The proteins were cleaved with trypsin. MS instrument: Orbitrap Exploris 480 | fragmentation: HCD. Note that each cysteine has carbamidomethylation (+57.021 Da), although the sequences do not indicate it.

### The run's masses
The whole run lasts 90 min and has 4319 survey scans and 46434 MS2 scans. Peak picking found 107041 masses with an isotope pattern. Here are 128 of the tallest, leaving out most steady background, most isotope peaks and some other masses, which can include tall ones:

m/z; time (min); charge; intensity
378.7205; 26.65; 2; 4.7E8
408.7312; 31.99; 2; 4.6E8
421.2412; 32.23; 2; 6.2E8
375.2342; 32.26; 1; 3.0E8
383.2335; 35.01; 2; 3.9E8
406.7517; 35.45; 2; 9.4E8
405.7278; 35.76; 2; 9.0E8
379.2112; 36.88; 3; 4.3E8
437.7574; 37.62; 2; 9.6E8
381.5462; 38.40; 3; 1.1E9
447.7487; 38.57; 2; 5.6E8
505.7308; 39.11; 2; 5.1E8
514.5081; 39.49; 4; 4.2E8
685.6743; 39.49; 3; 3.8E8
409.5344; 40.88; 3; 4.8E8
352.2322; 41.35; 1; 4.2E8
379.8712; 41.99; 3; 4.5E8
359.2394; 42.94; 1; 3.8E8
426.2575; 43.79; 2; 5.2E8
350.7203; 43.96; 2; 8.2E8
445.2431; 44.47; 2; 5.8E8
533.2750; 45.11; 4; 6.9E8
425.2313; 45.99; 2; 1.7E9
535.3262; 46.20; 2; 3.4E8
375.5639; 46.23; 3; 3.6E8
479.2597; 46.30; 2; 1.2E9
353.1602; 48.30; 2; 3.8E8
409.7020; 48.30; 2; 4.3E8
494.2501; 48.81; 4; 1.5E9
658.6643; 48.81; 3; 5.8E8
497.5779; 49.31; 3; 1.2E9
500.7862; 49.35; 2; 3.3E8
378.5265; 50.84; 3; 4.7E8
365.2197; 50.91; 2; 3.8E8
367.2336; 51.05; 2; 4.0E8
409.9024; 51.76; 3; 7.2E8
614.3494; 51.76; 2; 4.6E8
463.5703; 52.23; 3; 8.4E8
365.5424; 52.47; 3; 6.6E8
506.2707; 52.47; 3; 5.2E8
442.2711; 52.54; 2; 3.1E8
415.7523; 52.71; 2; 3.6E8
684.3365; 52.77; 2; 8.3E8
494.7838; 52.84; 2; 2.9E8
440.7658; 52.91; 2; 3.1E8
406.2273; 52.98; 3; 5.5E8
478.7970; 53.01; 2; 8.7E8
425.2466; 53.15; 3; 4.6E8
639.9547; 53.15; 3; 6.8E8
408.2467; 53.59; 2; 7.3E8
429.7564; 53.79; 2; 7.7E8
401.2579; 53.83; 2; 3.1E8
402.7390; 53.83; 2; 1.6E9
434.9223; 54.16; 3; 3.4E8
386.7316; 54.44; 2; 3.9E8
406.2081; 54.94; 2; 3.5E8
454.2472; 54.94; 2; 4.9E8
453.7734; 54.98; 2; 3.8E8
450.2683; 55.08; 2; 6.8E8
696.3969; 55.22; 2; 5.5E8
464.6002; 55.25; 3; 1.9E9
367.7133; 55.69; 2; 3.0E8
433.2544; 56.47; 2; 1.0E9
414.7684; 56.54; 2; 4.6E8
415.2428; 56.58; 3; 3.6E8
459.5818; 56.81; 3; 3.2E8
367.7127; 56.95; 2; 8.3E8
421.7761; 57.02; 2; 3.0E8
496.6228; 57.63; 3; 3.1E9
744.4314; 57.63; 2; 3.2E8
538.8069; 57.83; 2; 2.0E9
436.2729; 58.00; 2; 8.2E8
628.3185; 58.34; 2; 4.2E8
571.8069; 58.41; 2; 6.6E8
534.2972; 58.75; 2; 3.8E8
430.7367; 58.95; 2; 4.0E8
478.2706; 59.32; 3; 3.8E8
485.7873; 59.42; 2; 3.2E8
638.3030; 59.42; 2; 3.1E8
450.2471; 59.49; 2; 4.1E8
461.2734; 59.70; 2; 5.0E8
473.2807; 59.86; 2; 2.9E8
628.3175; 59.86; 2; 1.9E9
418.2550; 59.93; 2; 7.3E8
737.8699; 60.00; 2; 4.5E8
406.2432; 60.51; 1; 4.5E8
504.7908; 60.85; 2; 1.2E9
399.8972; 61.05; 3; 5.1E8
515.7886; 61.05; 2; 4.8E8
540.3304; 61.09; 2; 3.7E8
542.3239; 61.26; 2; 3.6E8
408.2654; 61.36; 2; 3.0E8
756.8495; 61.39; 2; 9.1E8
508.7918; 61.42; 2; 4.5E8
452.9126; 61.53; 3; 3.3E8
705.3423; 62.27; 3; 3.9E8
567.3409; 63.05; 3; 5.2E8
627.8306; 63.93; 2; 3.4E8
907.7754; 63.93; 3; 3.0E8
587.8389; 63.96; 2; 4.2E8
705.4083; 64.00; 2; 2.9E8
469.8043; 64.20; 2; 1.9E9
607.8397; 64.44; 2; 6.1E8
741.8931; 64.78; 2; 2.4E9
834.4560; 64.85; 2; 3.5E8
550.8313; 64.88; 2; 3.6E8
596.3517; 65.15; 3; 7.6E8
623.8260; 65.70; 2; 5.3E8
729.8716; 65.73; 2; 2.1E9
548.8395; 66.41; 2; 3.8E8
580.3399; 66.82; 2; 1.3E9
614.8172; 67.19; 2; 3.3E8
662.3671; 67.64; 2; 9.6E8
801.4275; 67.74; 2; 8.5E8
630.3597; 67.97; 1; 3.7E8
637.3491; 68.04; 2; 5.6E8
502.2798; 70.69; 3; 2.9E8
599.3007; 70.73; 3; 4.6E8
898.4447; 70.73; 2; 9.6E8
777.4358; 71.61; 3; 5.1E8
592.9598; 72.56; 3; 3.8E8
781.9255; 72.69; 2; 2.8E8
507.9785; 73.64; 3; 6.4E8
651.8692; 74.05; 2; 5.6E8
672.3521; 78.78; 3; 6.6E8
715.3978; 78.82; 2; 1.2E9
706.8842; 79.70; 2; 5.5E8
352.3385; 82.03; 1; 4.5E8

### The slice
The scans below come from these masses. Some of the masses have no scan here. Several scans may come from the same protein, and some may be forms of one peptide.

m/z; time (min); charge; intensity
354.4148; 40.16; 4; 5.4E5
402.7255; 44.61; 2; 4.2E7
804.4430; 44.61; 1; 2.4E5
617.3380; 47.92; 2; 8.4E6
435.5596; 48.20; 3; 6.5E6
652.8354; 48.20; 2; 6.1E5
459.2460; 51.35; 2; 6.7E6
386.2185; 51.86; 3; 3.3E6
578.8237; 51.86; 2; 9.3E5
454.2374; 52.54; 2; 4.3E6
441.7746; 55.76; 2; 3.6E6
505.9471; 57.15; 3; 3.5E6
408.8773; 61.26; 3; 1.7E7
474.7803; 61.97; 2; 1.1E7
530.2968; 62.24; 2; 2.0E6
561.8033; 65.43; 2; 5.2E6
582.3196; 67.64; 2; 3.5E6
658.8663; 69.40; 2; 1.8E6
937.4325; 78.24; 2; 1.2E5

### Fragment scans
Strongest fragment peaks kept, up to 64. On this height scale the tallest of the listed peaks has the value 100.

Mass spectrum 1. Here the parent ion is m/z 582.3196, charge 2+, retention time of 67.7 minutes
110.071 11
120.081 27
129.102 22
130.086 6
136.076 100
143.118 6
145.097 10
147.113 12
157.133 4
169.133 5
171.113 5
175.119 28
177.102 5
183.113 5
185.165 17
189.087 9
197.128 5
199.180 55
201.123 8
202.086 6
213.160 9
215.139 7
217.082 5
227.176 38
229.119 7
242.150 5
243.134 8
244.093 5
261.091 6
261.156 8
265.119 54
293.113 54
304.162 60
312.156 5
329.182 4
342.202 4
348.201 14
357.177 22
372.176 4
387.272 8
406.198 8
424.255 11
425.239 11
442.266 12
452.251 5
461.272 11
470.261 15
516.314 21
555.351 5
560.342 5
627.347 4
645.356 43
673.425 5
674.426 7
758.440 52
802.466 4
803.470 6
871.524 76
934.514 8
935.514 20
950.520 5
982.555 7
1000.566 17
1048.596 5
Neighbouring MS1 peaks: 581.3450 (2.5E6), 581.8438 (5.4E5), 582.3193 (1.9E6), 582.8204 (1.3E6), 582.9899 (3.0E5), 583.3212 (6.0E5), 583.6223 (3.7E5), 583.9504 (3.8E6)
Annotation: 136.076 (imm(Y)), 175.119 (y1), 185.165 (int(LV-CO)), 199.180 (int(LL-CO)), 213.160 (int(LV)), 215.139 (int(EL-CO)), 227.176 (int(LL)), 243.134 (int(EL)), 265.119 (a2), 293.113 (b2), 342.202 (int(ELV)), 372.176 (int(LEE)), 387.272 (y3), 406.198 (b3), 516.314 (y4), 627.347 (y5-H2O), 645.356 (y5), 758.440 (y6), 871.524 (y7), 982.555 (y8-H2O), 1000.566 (y8)
Rank 1: YELLEELVR [confident, 99%]

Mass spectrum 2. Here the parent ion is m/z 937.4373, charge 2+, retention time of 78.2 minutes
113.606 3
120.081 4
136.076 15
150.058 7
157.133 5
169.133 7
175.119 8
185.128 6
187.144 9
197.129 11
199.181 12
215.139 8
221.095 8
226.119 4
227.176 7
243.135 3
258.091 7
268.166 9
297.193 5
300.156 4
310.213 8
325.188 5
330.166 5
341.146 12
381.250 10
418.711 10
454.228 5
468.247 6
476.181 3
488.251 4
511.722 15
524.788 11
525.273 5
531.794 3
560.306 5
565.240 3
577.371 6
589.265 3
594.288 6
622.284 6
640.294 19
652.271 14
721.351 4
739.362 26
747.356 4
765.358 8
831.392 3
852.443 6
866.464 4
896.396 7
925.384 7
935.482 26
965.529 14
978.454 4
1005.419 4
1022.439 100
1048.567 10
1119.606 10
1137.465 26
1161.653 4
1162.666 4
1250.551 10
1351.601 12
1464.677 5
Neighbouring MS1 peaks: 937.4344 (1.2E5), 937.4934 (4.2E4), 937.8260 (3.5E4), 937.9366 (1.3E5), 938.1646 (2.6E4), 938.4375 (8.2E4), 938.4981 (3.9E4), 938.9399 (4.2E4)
Annotation: 120.081 (imm(F)), 136.076 (imm(Y)), 150.058 (y1), 221.095 (y2), 476.181 (b5), 589.265 (b6), 831.392 (b8), 896.396 (y9), 978.454 (b9)
Rank 1: AMSGELLEFPGGIYGMAM [likely, 70%]
Source protein: ATP synthase subunit alpha (atpA, A0A857DK31), if the peptide is right

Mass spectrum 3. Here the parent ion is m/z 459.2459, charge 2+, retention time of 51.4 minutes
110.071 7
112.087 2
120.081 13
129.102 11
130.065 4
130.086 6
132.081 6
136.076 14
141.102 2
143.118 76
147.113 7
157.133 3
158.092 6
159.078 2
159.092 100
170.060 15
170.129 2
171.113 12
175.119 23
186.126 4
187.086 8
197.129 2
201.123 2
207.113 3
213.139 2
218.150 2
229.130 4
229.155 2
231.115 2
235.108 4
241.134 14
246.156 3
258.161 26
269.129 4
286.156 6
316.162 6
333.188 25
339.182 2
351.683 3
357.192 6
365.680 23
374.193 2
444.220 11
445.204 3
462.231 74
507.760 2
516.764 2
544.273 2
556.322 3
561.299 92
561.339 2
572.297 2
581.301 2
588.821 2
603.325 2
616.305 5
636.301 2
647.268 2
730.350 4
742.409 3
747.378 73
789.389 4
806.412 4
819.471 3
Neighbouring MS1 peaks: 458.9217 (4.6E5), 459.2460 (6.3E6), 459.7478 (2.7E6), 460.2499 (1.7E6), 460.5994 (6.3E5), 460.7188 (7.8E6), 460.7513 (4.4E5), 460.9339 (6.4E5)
Annotation: 112.087 (imm(R-NH3)), 143.118 (a2), 158.092 (y1-NH3), 159.078 (int(SA)), 159.092 (imm(W)), 171.113 (b2), 175.119 (y1), 229.130 (y2-NH3), 246.156 (y2), 258.161 (int(WV-CO)), 286.156 (int(WV)), 316.162 (y3-NH3), 333.188 (y3), 339.182 (b3-H2O), 357.192 (b3), 365.680 (y6-NH3²⁺), 374.193 (y6²⁺), 444.220 (y4-H2O), 445.204 (y4-NH3), 462.231 (y4), 544.273 (y5-NH3), 561.299 (y5), 730.350 (y6-NH3), 747.378 (y6)
Rank 1: GIWVESAR [confident, 99%]

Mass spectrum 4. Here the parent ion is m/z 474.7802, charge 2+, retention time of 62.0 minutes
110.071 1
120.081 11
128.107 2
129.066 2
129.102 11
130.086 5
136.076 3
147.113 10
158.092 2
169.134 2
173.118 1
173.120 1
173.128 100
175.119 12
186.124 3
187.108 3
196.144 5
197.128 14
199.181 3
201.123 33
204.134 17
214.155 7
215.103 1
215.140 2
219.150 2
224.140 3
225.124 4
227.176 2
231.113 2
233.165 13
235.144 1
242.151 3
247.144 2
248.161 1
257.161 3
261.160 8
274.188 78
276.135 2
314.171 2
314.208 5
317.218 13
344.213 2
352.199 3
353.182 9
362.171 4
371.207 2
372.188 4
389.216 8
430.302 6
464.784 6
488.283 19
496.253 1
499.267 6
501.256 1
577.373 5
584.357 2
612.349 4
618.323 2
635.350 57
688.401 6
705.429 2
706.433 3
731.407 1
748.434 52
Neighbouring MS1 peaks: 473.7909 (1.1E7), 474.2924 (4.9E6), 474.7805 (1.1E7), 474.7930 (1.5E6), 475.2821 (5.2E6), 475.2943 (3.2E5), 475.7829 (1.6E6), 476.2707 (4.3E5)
Annotation: 120.081 (imm(F)), 158.092 (y1-NH3), 173.128 (a2), 175.119 (y1), 187.108 (int(VD-CO)), 199.181 (int(II-CO)), 201.123 (b2), 215.103 (int(VD)), 219.150 (int(FV-CO)), 227.176 (int(II)), 233.165 (int(IF-CO)), 247.144 (int(FV)), 257.161 (y2-NH3), 261.160 (int(IF)), 274.188 (y2), 314.171 (int(VDV)), 314.208 (b3), 362.171 (int(FVD)), 371.207 (y3-H2O), 372.188 (y3-NH3), 389.216 (y3), 488.283 (y4), 618.323 (y5-NH3), 635.350 (y5), 731.407 (y6-NH3), 748.434 (y6)
Rank 1: SIIFVDVR [confident, 99%]
Probable co-eluting peptide: QLQFLLGK [z=2] - 147.113 (y1), 204.134 (y2), 242.151 (b2), 317.218 (y3), 430.302 (y4), 577.373 (y5), 705.429 (y6)

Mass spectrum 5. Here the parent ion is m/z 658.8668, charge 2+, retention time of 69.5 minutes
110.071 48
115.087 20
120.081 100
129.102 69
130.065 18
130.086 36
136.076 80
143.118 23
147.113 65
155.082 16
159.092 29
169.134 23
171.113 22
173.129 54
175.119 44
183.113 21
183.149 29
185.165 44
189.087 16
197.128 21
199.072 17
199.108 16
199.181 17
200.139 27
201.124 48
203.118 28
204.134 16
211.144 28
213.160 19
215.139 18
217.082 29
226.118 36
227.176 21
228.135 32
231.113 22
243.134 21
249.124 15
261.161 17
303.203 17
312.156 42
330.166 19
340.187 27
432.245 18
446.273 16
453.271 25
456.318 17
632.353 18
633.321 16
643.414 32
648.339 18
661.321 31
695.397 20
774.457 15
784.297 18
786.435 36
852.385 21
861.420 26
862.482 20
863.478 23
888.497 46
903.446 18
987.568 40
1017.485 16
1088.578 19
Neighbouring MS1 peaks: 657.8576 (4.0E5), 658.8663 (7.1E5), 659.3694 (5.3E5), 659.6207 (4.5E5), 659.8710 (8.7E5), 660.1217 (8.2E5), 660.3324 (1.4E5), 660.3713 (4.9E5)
Annotation: 129.102 (y1-H2O), 130.086 (y1-NH3), 147.113 (y1), 189.087 (a2), 199.072 (b2-H2O), 217.082 (b2), 228.135 (int(GGL)), 303.203 (y3), 312.156 (b3-H2O), 330.166 (b3), 643.414 (y7), 774.457 (y8), 888.497 (y9), 987.568 (y10)
Rank 1: DTIVNMGGLLGVK [confident, 99%]

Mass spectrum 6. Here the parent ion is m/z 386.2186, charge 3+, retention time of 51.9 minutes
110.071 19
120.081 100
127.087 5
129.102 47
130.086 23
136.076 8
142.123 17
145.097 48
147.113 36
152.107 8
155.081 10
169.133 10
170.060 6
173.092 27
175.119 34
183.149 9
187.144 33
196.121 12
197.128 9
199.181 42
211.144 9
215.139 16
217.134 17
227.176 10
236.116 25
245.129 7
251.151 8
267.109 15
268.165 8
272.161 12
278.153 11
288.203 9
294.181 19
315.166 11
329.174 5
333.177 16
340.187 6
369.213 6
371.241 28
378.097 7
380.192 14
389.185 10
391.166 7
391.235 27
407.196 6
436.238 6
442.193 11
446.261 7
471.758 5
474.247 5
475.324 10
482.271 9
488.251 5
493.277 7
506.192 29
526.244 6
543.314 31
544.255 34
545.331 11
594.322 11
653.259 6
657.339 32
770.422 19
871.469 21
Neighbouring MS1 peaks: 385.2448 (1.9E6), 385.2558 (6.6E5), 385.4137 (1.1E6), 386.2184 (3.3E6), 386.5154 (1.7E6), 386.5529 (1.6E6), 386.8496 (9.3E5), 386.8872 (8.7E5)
Annotation: 110.071 (imm(H)), 129.102 (y1-H2O), 130.086 (y1-NH3), 147.113 (y1), 187.144 (a2), 197.128 (b2-H2O), 215.139 (b2), 268.165 (b3-H2O), 278.153 (y2), 329.174 (y5²⁺), 369.213 (b4-H2O), 380.192 (int(LHE)), 389.185 (y3-H2O), 407.196 (y3), 436.238 (y7²⁺), 471.758 (y8²⁺), 493.277 (int(LLHE)), 526.244 (y4-H2O), 544.255 (y4), 657.339 (y5), 770.422 (y6), 871.469 (y7)
Rank 1: LTATLLHEMK [confident, 99%]

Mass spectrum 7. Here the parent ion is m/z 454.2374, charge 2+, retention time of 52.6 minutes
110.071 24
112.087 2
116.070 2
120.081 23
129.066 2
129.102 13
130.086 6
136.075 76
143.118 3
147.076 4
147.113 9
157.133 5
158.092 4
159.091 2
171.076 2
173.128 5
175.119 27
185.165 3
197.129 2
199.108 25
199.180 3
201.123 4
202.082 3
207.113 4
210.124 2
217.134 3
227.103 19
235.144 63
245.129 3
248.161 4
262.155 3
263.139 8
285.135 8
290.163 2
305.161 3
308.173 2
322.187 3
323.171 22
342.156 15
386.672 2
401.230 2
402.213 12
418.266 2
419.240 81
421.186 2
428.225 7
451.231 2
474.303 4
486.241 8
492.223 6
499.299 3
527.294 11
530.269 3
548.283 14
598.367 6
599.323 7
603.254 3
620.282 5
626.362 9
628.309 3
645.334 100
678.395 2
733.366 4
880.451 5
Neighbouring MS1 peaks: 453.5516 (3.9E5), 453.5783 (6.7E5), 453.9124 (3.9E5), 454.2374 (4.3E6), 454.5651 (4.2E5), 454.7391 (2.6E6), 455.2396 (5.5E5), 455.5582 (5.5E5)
Annotation: 112.087 (imm(R-NH3)), 120.081 (imm(F)), 136.075 (imm(Y)), 158.092 (y1-NH3), 175.119 (y1), 197.129 (int(VP)), 199.108 (int(PE-CO)), 227.103 (int(PE)), 235.144 (a2), 245.129 (b2-H2O), 263.139 (b2), 305.161 (y2-NH3), 322.187 (y2), 323.171 (y5²⁺), 401.230 (y3-H2O), 402.213 (y3-NH3), 419.240 (y3), 530.269 (y4-H2O), 548.283 (y4), 628.309 (y5-NH3), 645.334 (y5)
Rank 1: YVPEPFR [confident, 99%]
Probable co-eluting peptide: RAAEVVLQAMDR [z=3] - 421.186 (y3), 428.225 (b4), 492.223 (y4), 527.294 (b5), 620.282 (y5), 626.362 (b6), 733.366 (y6)

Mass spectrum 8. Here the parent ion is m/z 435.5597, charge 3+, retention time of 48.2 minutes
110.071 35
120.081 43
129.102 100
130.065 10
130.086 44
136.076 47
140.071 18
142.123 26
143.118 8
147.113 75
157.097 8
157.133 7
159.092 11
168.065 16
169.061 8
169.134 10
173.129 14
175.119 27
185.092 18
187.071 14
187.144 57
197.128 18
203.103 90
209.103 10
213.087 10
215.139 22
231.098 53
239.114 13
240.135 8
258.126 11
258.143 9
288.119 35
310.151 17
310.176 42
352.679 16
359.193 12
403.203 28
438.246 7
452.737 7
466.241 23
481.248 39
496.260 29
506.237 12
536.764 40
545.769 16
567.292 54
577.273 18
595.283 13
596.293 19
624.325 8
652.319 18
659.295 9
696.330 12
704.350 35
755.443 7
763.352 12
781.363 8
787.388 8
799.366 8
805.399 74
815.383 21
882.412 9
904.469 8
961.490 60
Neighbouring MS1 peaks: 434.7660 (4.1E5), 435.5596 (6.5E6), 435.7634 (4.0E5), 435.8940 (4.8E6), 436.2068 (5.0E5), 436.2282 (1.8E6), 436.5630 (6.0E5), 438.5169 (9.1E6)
Annotation: 110.071 (imm(H)), 129.102 (y1-H2O), 130.086 (y1-NH3), 136.076 (imm(Y)), 147.113 (y1), 157.097 (int(GV)), 159.092 (imm(W)), 169.061 (int(EG-H2O)), 187.071 (int(EG)), 187.144 (a2), 197.128 (b2-H2O), 203.103 (int(TE-CO)), 209.103 (int(HA)), 213.087 (int(TE-H2O)), 215.139 (b2), 231.098 (int(TE)), 239.114 (int(TH)), 240.135 (int(GVT-H2O)), 258.126 (int(AW)), 258.143 (int(GVT)), 288.119 (int(TEG)), 310.151 (int(THA)), 310.176 (y2), 352.679 (y5²⁺), 403.203 (y6²⁺), 452.737 (y7²⁺), 481.248 (y8²⁺), 496.260 (y3), 536.764 (y9-H2O²⁺), 545.769 (y9²⁺), 567.292 (y4), 596.293 (y10²⁺), 704.350 (y5), 787.388 (y6-H2O), 805.399 (y6), 904.469 (y7), 961.490 (y8)
Rank 1: ITEGVTHAWYK [confident, 99%]

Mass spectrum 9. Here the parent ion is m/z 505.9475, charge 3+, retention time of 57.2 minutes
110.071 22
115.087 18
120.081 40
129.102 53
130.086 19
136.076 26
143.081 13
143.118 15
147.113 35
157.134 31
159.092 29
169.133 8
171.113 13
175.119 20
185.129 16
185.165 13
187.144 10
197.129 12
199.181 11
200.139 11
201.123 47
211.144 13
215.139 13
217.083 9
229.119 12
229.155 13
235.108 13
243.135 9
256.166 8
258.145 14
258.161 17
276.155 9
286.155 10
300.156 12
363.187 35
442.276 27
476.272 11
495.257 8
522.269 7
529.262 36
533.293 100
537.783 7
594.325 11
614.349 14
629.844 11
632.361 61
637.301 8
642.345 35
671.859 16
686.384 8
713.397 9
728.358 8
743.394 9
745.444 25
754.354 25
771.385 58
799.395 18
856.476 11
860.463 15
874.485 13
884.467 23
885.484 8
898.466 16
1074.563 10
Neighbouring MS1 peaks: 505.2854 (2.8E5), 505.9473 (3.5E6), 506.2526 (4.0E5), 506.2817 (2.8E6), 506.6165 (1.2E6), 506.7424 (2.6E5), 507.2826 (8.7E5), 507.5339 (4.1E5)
Annotation: 110.071 (imm(H)), 115.087 (a2), 120.081 (imm(F)), 129.102 (y1-H2O), 130.086 (y1-NH3), 143.081 (b2), 147.113 (y1), 256.166 (b3), 300.156 (int(ALD)), 537.783 (y9²⁺), 594.325 (y10²⁺), 629.844 (y11²⁺), 686.384 (y12²⁺), 713.397 (y6), 860.463 (y7), 1074.563 (y9)
Rank 1: AALALDVFSHDVKK selected as M+2 [likely, 80%]

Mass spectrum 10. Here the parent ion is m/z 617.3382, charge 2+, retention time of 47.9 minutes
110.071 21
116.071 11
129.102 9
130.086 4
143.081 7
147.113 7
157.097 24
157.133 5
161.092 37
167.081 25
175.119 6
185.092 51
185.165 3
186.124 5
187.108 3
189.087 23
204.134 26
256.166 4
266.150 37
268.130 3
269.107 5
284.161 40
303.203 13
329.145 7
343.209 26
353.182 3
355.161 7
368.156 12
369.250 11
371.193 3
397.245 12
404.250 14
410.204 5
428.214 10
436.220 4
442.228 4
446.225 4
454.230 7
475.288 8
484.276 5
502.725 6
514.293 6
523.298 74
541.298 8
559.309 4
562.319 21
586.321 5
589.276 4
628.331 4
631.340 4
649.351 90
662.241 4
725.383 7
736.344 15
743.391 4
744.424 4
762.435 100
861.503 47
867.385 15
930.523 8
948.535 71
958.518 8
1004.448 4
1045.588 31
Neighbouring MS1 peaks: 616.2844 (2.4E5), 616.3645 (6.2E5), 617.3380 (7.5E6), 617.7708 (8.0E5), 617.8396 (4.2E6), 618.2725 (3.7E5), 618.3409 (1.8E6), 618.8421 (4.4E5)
Annotation: 129.102 (y1-H2O), 130.086 (y1-NH3), 147.113 (y1), 157.097 (int(VG)), 161.092 (a2), 167.081 (int(SP-H2O)), 185.092 (int(SP)), 186.124 (y2-H2O), 187.108 (y2-NH3), 189.087 (b2), 204.134 (y2), 266.150 (int(PSV-H2O)), 268.130 (b3-H2O), 284.161 (int(PSV)), 303.203 (y3), 355.161 (b4-H2O), 371.193 (int(SPSV)), 397.245 (int(PSVI)), 404.250 (y4), 454.230 (b5-H2O), 475.288 (y5), 484.276 (int(PSVIS)), 514.293 (y11-H2O²⁺), 523.298 (y11²⁺), 562.319 (y6), 631.340 (y7-H2O), 649.351 (y7), 744.424 (y8-H2O), 762.435 (y8), 861.503 (y9), 930.523 (y10-H2O), 948.535 (y10), 1045.588 (y11)
Rank 1: TSPSVISSATVGK [confident, 99%]
Probable co-eluting peptide: TEHMFMDPAR [z=2] - 175.119 (y1), 343.209 (y3), 368.156 (b3), 589.276 (y5), 736.344 (y6), 867.385 (y7), 1004.448 (y8)

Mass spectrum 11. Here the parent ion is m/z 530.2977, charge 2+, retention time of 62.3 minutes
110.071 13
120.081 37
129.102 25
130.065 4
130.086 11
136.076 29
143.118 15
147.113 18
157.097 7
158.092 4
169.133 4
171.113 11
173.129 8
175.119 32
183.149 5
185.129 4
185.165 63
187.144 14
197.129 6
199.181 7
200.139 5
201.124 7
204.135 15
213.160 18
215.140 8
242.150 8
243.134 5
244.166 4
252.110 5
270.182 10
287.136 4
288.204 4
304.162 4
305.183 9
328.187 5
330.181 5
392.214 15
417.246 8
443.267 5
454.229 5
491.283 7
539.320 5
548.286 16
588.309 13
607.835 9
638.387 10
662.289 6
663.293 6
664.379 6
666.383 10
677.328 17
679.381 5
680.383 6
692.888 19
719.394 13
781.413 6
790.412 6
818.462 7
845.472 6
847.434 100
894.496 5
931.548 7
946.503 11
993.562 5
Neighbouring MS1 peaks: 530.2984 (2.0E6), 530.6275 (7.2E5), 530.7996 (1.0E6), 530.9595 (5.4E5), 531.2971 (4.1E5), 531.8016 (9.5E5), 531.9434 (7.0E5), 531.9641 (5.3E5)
Annotation: 158.092 (y1-NH3), 175.119 (y1), 185.165 (a2), 213.160 (b2), 270.182 (b3), 287.136 (y2-NH3), 304.162 (y2), 417.246 (y3), 548.286 (y4), 677.328 (y5), 790.412 (y6), 847.434 (y7), 946.503 (y8)
Rank 1: LVGLEMIER [confident, 99%]

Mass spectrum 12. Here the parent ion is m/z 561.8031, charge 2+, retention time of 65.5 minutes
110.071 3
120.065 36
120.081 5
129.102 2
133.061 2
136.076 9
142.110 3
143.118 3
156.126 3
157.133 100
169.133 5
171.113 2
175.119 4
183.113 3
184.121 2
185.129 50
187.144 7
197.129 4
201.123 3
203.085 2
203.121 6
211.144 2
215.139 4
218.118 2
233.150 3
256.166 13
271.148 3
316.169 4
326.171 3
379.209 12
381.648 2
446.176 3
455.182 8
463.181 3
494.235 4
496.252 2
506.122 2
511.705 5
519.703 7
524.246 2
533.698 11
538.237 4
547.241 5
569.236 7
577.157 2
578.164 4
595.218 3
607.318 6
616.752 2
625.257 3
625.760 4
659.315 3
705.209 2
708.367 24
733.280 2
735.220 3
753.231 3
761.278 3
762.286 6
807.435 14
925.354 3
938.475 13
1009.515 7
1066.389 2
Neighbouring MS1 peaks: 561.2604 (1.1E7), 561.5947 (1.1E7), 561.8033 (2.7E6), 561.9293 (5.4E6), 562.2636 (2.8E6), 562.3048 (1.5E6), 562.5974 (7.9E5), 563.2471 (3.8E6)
Annotation: 120.081 (imm(F)), 157.133 (a2), 175.119 (y1), 183.113 (int(VT-H2O)), 185.129 (b2), 187.144 (int(TL-CO)), 197.129 (int(TL-H2O)), 201.123 (int(VT)), 203.085 (int(AM)), 215.139 (int(TL)), 316.169 (b3), 379.209 (y3), 494.235 (y4), 496.252 (y9-H2O²⁺), 607.318 (y5), 708.367 (y6), 807.435 (y7), 938.475 (y8), 1009.515 (y9)
Rank 1: IAMVTLDFGR [confident, 99%]

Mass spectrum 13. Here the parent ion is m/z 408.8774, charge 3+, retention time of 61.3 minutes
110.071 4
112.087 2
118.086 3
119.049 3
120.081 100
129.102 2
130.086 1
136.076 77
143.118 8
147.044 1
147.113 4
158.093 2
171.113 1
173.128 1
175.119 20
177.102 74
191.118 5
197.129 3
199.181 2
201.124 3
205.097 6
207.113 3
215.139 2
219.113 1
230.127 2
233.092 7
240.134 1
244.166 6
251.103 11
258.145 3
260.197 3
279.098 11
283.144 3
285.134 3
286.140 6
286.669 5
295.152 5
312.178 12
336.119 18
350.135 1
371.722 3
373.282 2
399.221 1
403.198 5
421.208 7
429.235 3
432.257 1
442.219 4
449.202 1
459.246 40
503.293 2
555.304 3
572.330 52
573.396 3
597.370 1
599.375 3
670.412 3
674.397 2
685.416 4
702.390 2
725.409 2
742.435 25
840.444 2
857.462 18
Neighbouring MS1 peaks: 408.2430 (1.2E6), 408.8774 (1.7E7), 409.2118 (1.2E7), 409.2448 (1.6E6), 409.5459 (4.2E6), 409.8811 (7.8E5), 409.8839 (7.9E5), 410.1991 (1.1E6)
Annotation: 110.071 (imm(H)), 112.087 (imm(R-NH3)), 120.081 (imm(F)), 136.076 (imm(Y)), 143.118 (int(GI-CO)), 158.093 (y1-NH3), 171.113 (int(GI)), 175.119 (y1), 177.102 (a2), 205.097 (b2), 230.127 (y3²⁺), 251.103 (int(YD-CO)), 279.098 (int(YD)), 285.134 (int(FH)), 286.140 (int(DGI)), 286.669 (y4²⁺), 295.152 (y2-NH3), 312.178 (y2), 336.119 (int(YDG)), 371.722 (y6²⁺), 399.221 (int(DGII)), 403.198 (p-NH3³⁺), 429.235 (y7²⁺), 442.219 (y3-NH3), 449.202 (int(YDGI)), 459.246 (y3), 555.304 (y4-NH3), 572.330 (y4), 685.416 (y5), 725.409 (y6-NH3), 742.435 (y6), 840.444 (y7-NH3), 857.462 (y7)
Rank 1: GFYDGIIFHR [confident, 99%]

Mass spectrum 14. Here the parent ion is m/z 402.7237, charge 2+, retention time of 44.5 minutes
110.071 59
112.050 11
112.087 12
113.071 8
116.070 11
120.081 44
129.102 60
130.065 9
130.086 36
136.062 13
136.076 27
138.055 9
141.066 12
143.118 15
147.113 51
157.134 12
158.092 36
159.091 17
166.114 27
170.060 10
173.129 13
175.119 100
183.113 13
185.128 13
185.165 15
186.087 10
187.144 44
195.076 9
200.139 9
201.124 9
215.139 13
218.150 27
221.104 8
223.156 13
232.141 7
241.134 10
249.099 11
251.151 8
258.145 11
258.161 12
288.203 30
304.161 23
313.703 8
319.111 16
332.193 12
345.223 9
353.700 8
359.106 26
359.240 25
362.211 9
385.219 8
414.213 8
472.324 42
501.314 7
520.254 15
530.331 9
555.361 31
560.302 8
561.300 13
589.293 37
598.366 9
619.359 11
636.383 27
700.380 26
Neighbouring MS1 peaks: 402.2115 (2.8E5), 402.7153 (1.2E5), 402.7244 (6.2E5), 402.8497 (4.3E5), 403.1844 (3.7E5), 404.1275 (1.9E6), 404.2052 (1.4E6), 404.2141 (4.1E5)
Annotation: 112.087 (imm(R-NH3)), 158.092 (a2), 175.119 (y1), 186.087 (b2), 288.203 (y2), 359.240 (y3), 472.324 (y4), 555.361 (y5-CH4SO), 619.359 (y5)
Rank 1: NAM[+15.9949]IALR [confident, 98%]

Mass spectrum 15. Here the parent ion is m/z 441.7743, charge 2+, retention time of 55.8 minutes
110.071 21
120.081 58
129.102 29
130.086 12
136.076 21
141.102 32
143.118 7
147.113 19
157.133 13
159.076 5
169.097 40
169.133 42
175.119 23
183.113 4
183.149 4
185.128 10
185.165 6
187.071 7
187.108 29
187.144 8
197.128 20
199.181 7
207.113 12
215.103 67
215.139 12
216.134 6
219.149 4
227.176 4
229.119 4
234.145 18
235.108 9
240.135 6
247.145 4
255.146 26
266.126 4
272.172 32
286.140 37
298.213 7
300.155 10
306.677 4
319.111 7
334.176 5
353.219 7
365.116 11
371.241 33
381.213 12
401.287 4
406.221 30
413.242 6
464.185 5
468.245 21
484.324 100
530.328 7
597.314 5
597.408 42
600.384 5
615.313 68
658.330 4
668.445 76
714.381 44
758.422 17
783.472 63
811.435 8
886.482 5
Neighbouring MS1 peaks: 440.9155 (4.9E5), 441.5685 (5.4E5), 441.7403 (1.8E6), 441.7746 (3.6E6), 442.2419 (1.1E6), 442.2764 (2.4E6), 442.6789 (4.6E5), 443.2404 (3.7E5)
Annotation: 157.133 (int(AL-CO)), 159.076 (int(DA-CO)), 169.133 (int(VP-CO)), 175.119 (y1), 185.128 (int(AL)), 187.071 (int(DA)), 187.108 (a2), 197.128 (int(VP)), 199.181 (int(LL-CO)), 215.103 (b2), 227.176 (int(LL)), 255.146 (y2-NH3), 272.172 (y2), 286.140 (b3), 298.213 (int(ALL)), 300.155 (int(DAL)), 371.241 (y3), 381.213 (b4-H2O), 413.242 (int(DALL)), 484.324 (y4), 597.408 (y5), 668.445 (y6), 783.472 (y7)
Rank 1: VDALLVPR [confident, 99%]
Probable co-eluting peptide: APVFSFSK [z=2] - 147.113 (y1), 169.097 (b2), 234.145 (y2), 468.245 (y4), 615.313 (y5), 714.381 (y6), 811.435 (y7)

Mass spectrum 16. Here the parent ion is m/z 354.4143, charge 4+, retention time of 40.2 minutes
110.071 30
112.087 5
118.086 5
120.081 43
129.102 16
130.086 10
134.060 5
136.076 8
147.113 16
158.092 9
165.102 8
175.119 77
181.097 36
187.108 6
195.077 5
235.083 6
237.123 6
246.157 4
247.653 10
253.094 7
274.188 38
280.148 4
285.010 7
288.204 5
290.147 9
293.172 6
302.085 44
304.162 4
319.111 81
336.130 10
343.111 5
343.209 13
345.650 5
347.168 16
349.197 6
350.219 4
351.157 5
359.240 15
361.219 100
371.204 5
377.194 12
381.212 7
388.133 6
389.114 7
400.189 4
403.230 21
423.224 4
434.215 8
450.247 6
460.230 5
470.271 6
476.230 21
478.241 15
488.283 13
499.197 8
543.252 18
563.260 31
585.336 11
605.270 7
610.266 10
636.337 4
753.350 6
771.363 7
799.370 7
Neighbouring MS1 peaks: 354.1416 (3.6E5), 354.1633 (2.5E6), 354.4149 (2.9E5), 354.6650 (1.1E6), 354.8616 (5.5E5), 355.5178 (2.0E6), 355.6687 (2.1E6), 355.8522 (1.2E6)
Annotation: 110.071 (imm(H)), 112.087 (imm(R-NH3)), 136.076 (imm(Y)), 158.092 (y1-NH3), 175.119 (y1), 274.188 (y2), 351.157 (y8³⁺), 400.189 (y6²⁺), 799.370 (y6)
Rank 1: VTYHDPCHMVR [probable, 90%]
Probable co-eluting peptide: RGYTPEAIR [z=3] - 288.204 (y2), 359.240 (y3), 377.194 (b3), 478.241 (b4), 488.283 (y4), 585.336 (y5)

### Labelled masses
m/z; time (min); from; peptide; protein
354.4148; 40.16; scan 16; VTYHDPCHMVR; -
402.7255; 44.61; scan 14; NAM[+15.9949]IALR; -
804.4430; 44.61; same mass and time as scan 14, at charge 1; NAM[+15.9949]IALR; -
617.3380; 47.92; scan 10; TSPSVISSATVGK; -
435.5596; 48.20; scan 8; ITEGVTHAWYK; -
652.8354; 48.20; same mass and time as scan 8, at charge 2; ITEGVTHAWYK; -
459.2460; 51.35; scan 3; GIWVESAR; -
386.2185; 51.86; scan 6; LTATLLHEMK; -
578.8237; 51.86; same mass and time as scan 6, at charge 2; LTATLLHEMK; -
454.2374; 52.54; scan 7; YVPEPFR; -
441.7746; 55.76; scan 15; VDALLVPR; -
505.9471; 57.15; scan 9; AALALDVFSHDVKK selected as M+2 (uncertain); -
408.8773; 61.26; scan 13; GFYDGIIFHR; -
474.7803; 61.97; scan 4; SIIFVDVR; -
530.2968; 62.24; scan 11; LVGLEMIER; -
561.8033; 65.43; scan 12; IAMVTLDFGR; -
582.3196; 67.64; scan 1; YELLEELVR; -
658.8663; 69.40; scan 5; DTIVNMGGLLGVK; -
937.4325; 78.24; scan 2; AMSGELLEFPGGIYGMAM (uncertain); atpA, if the peptide is right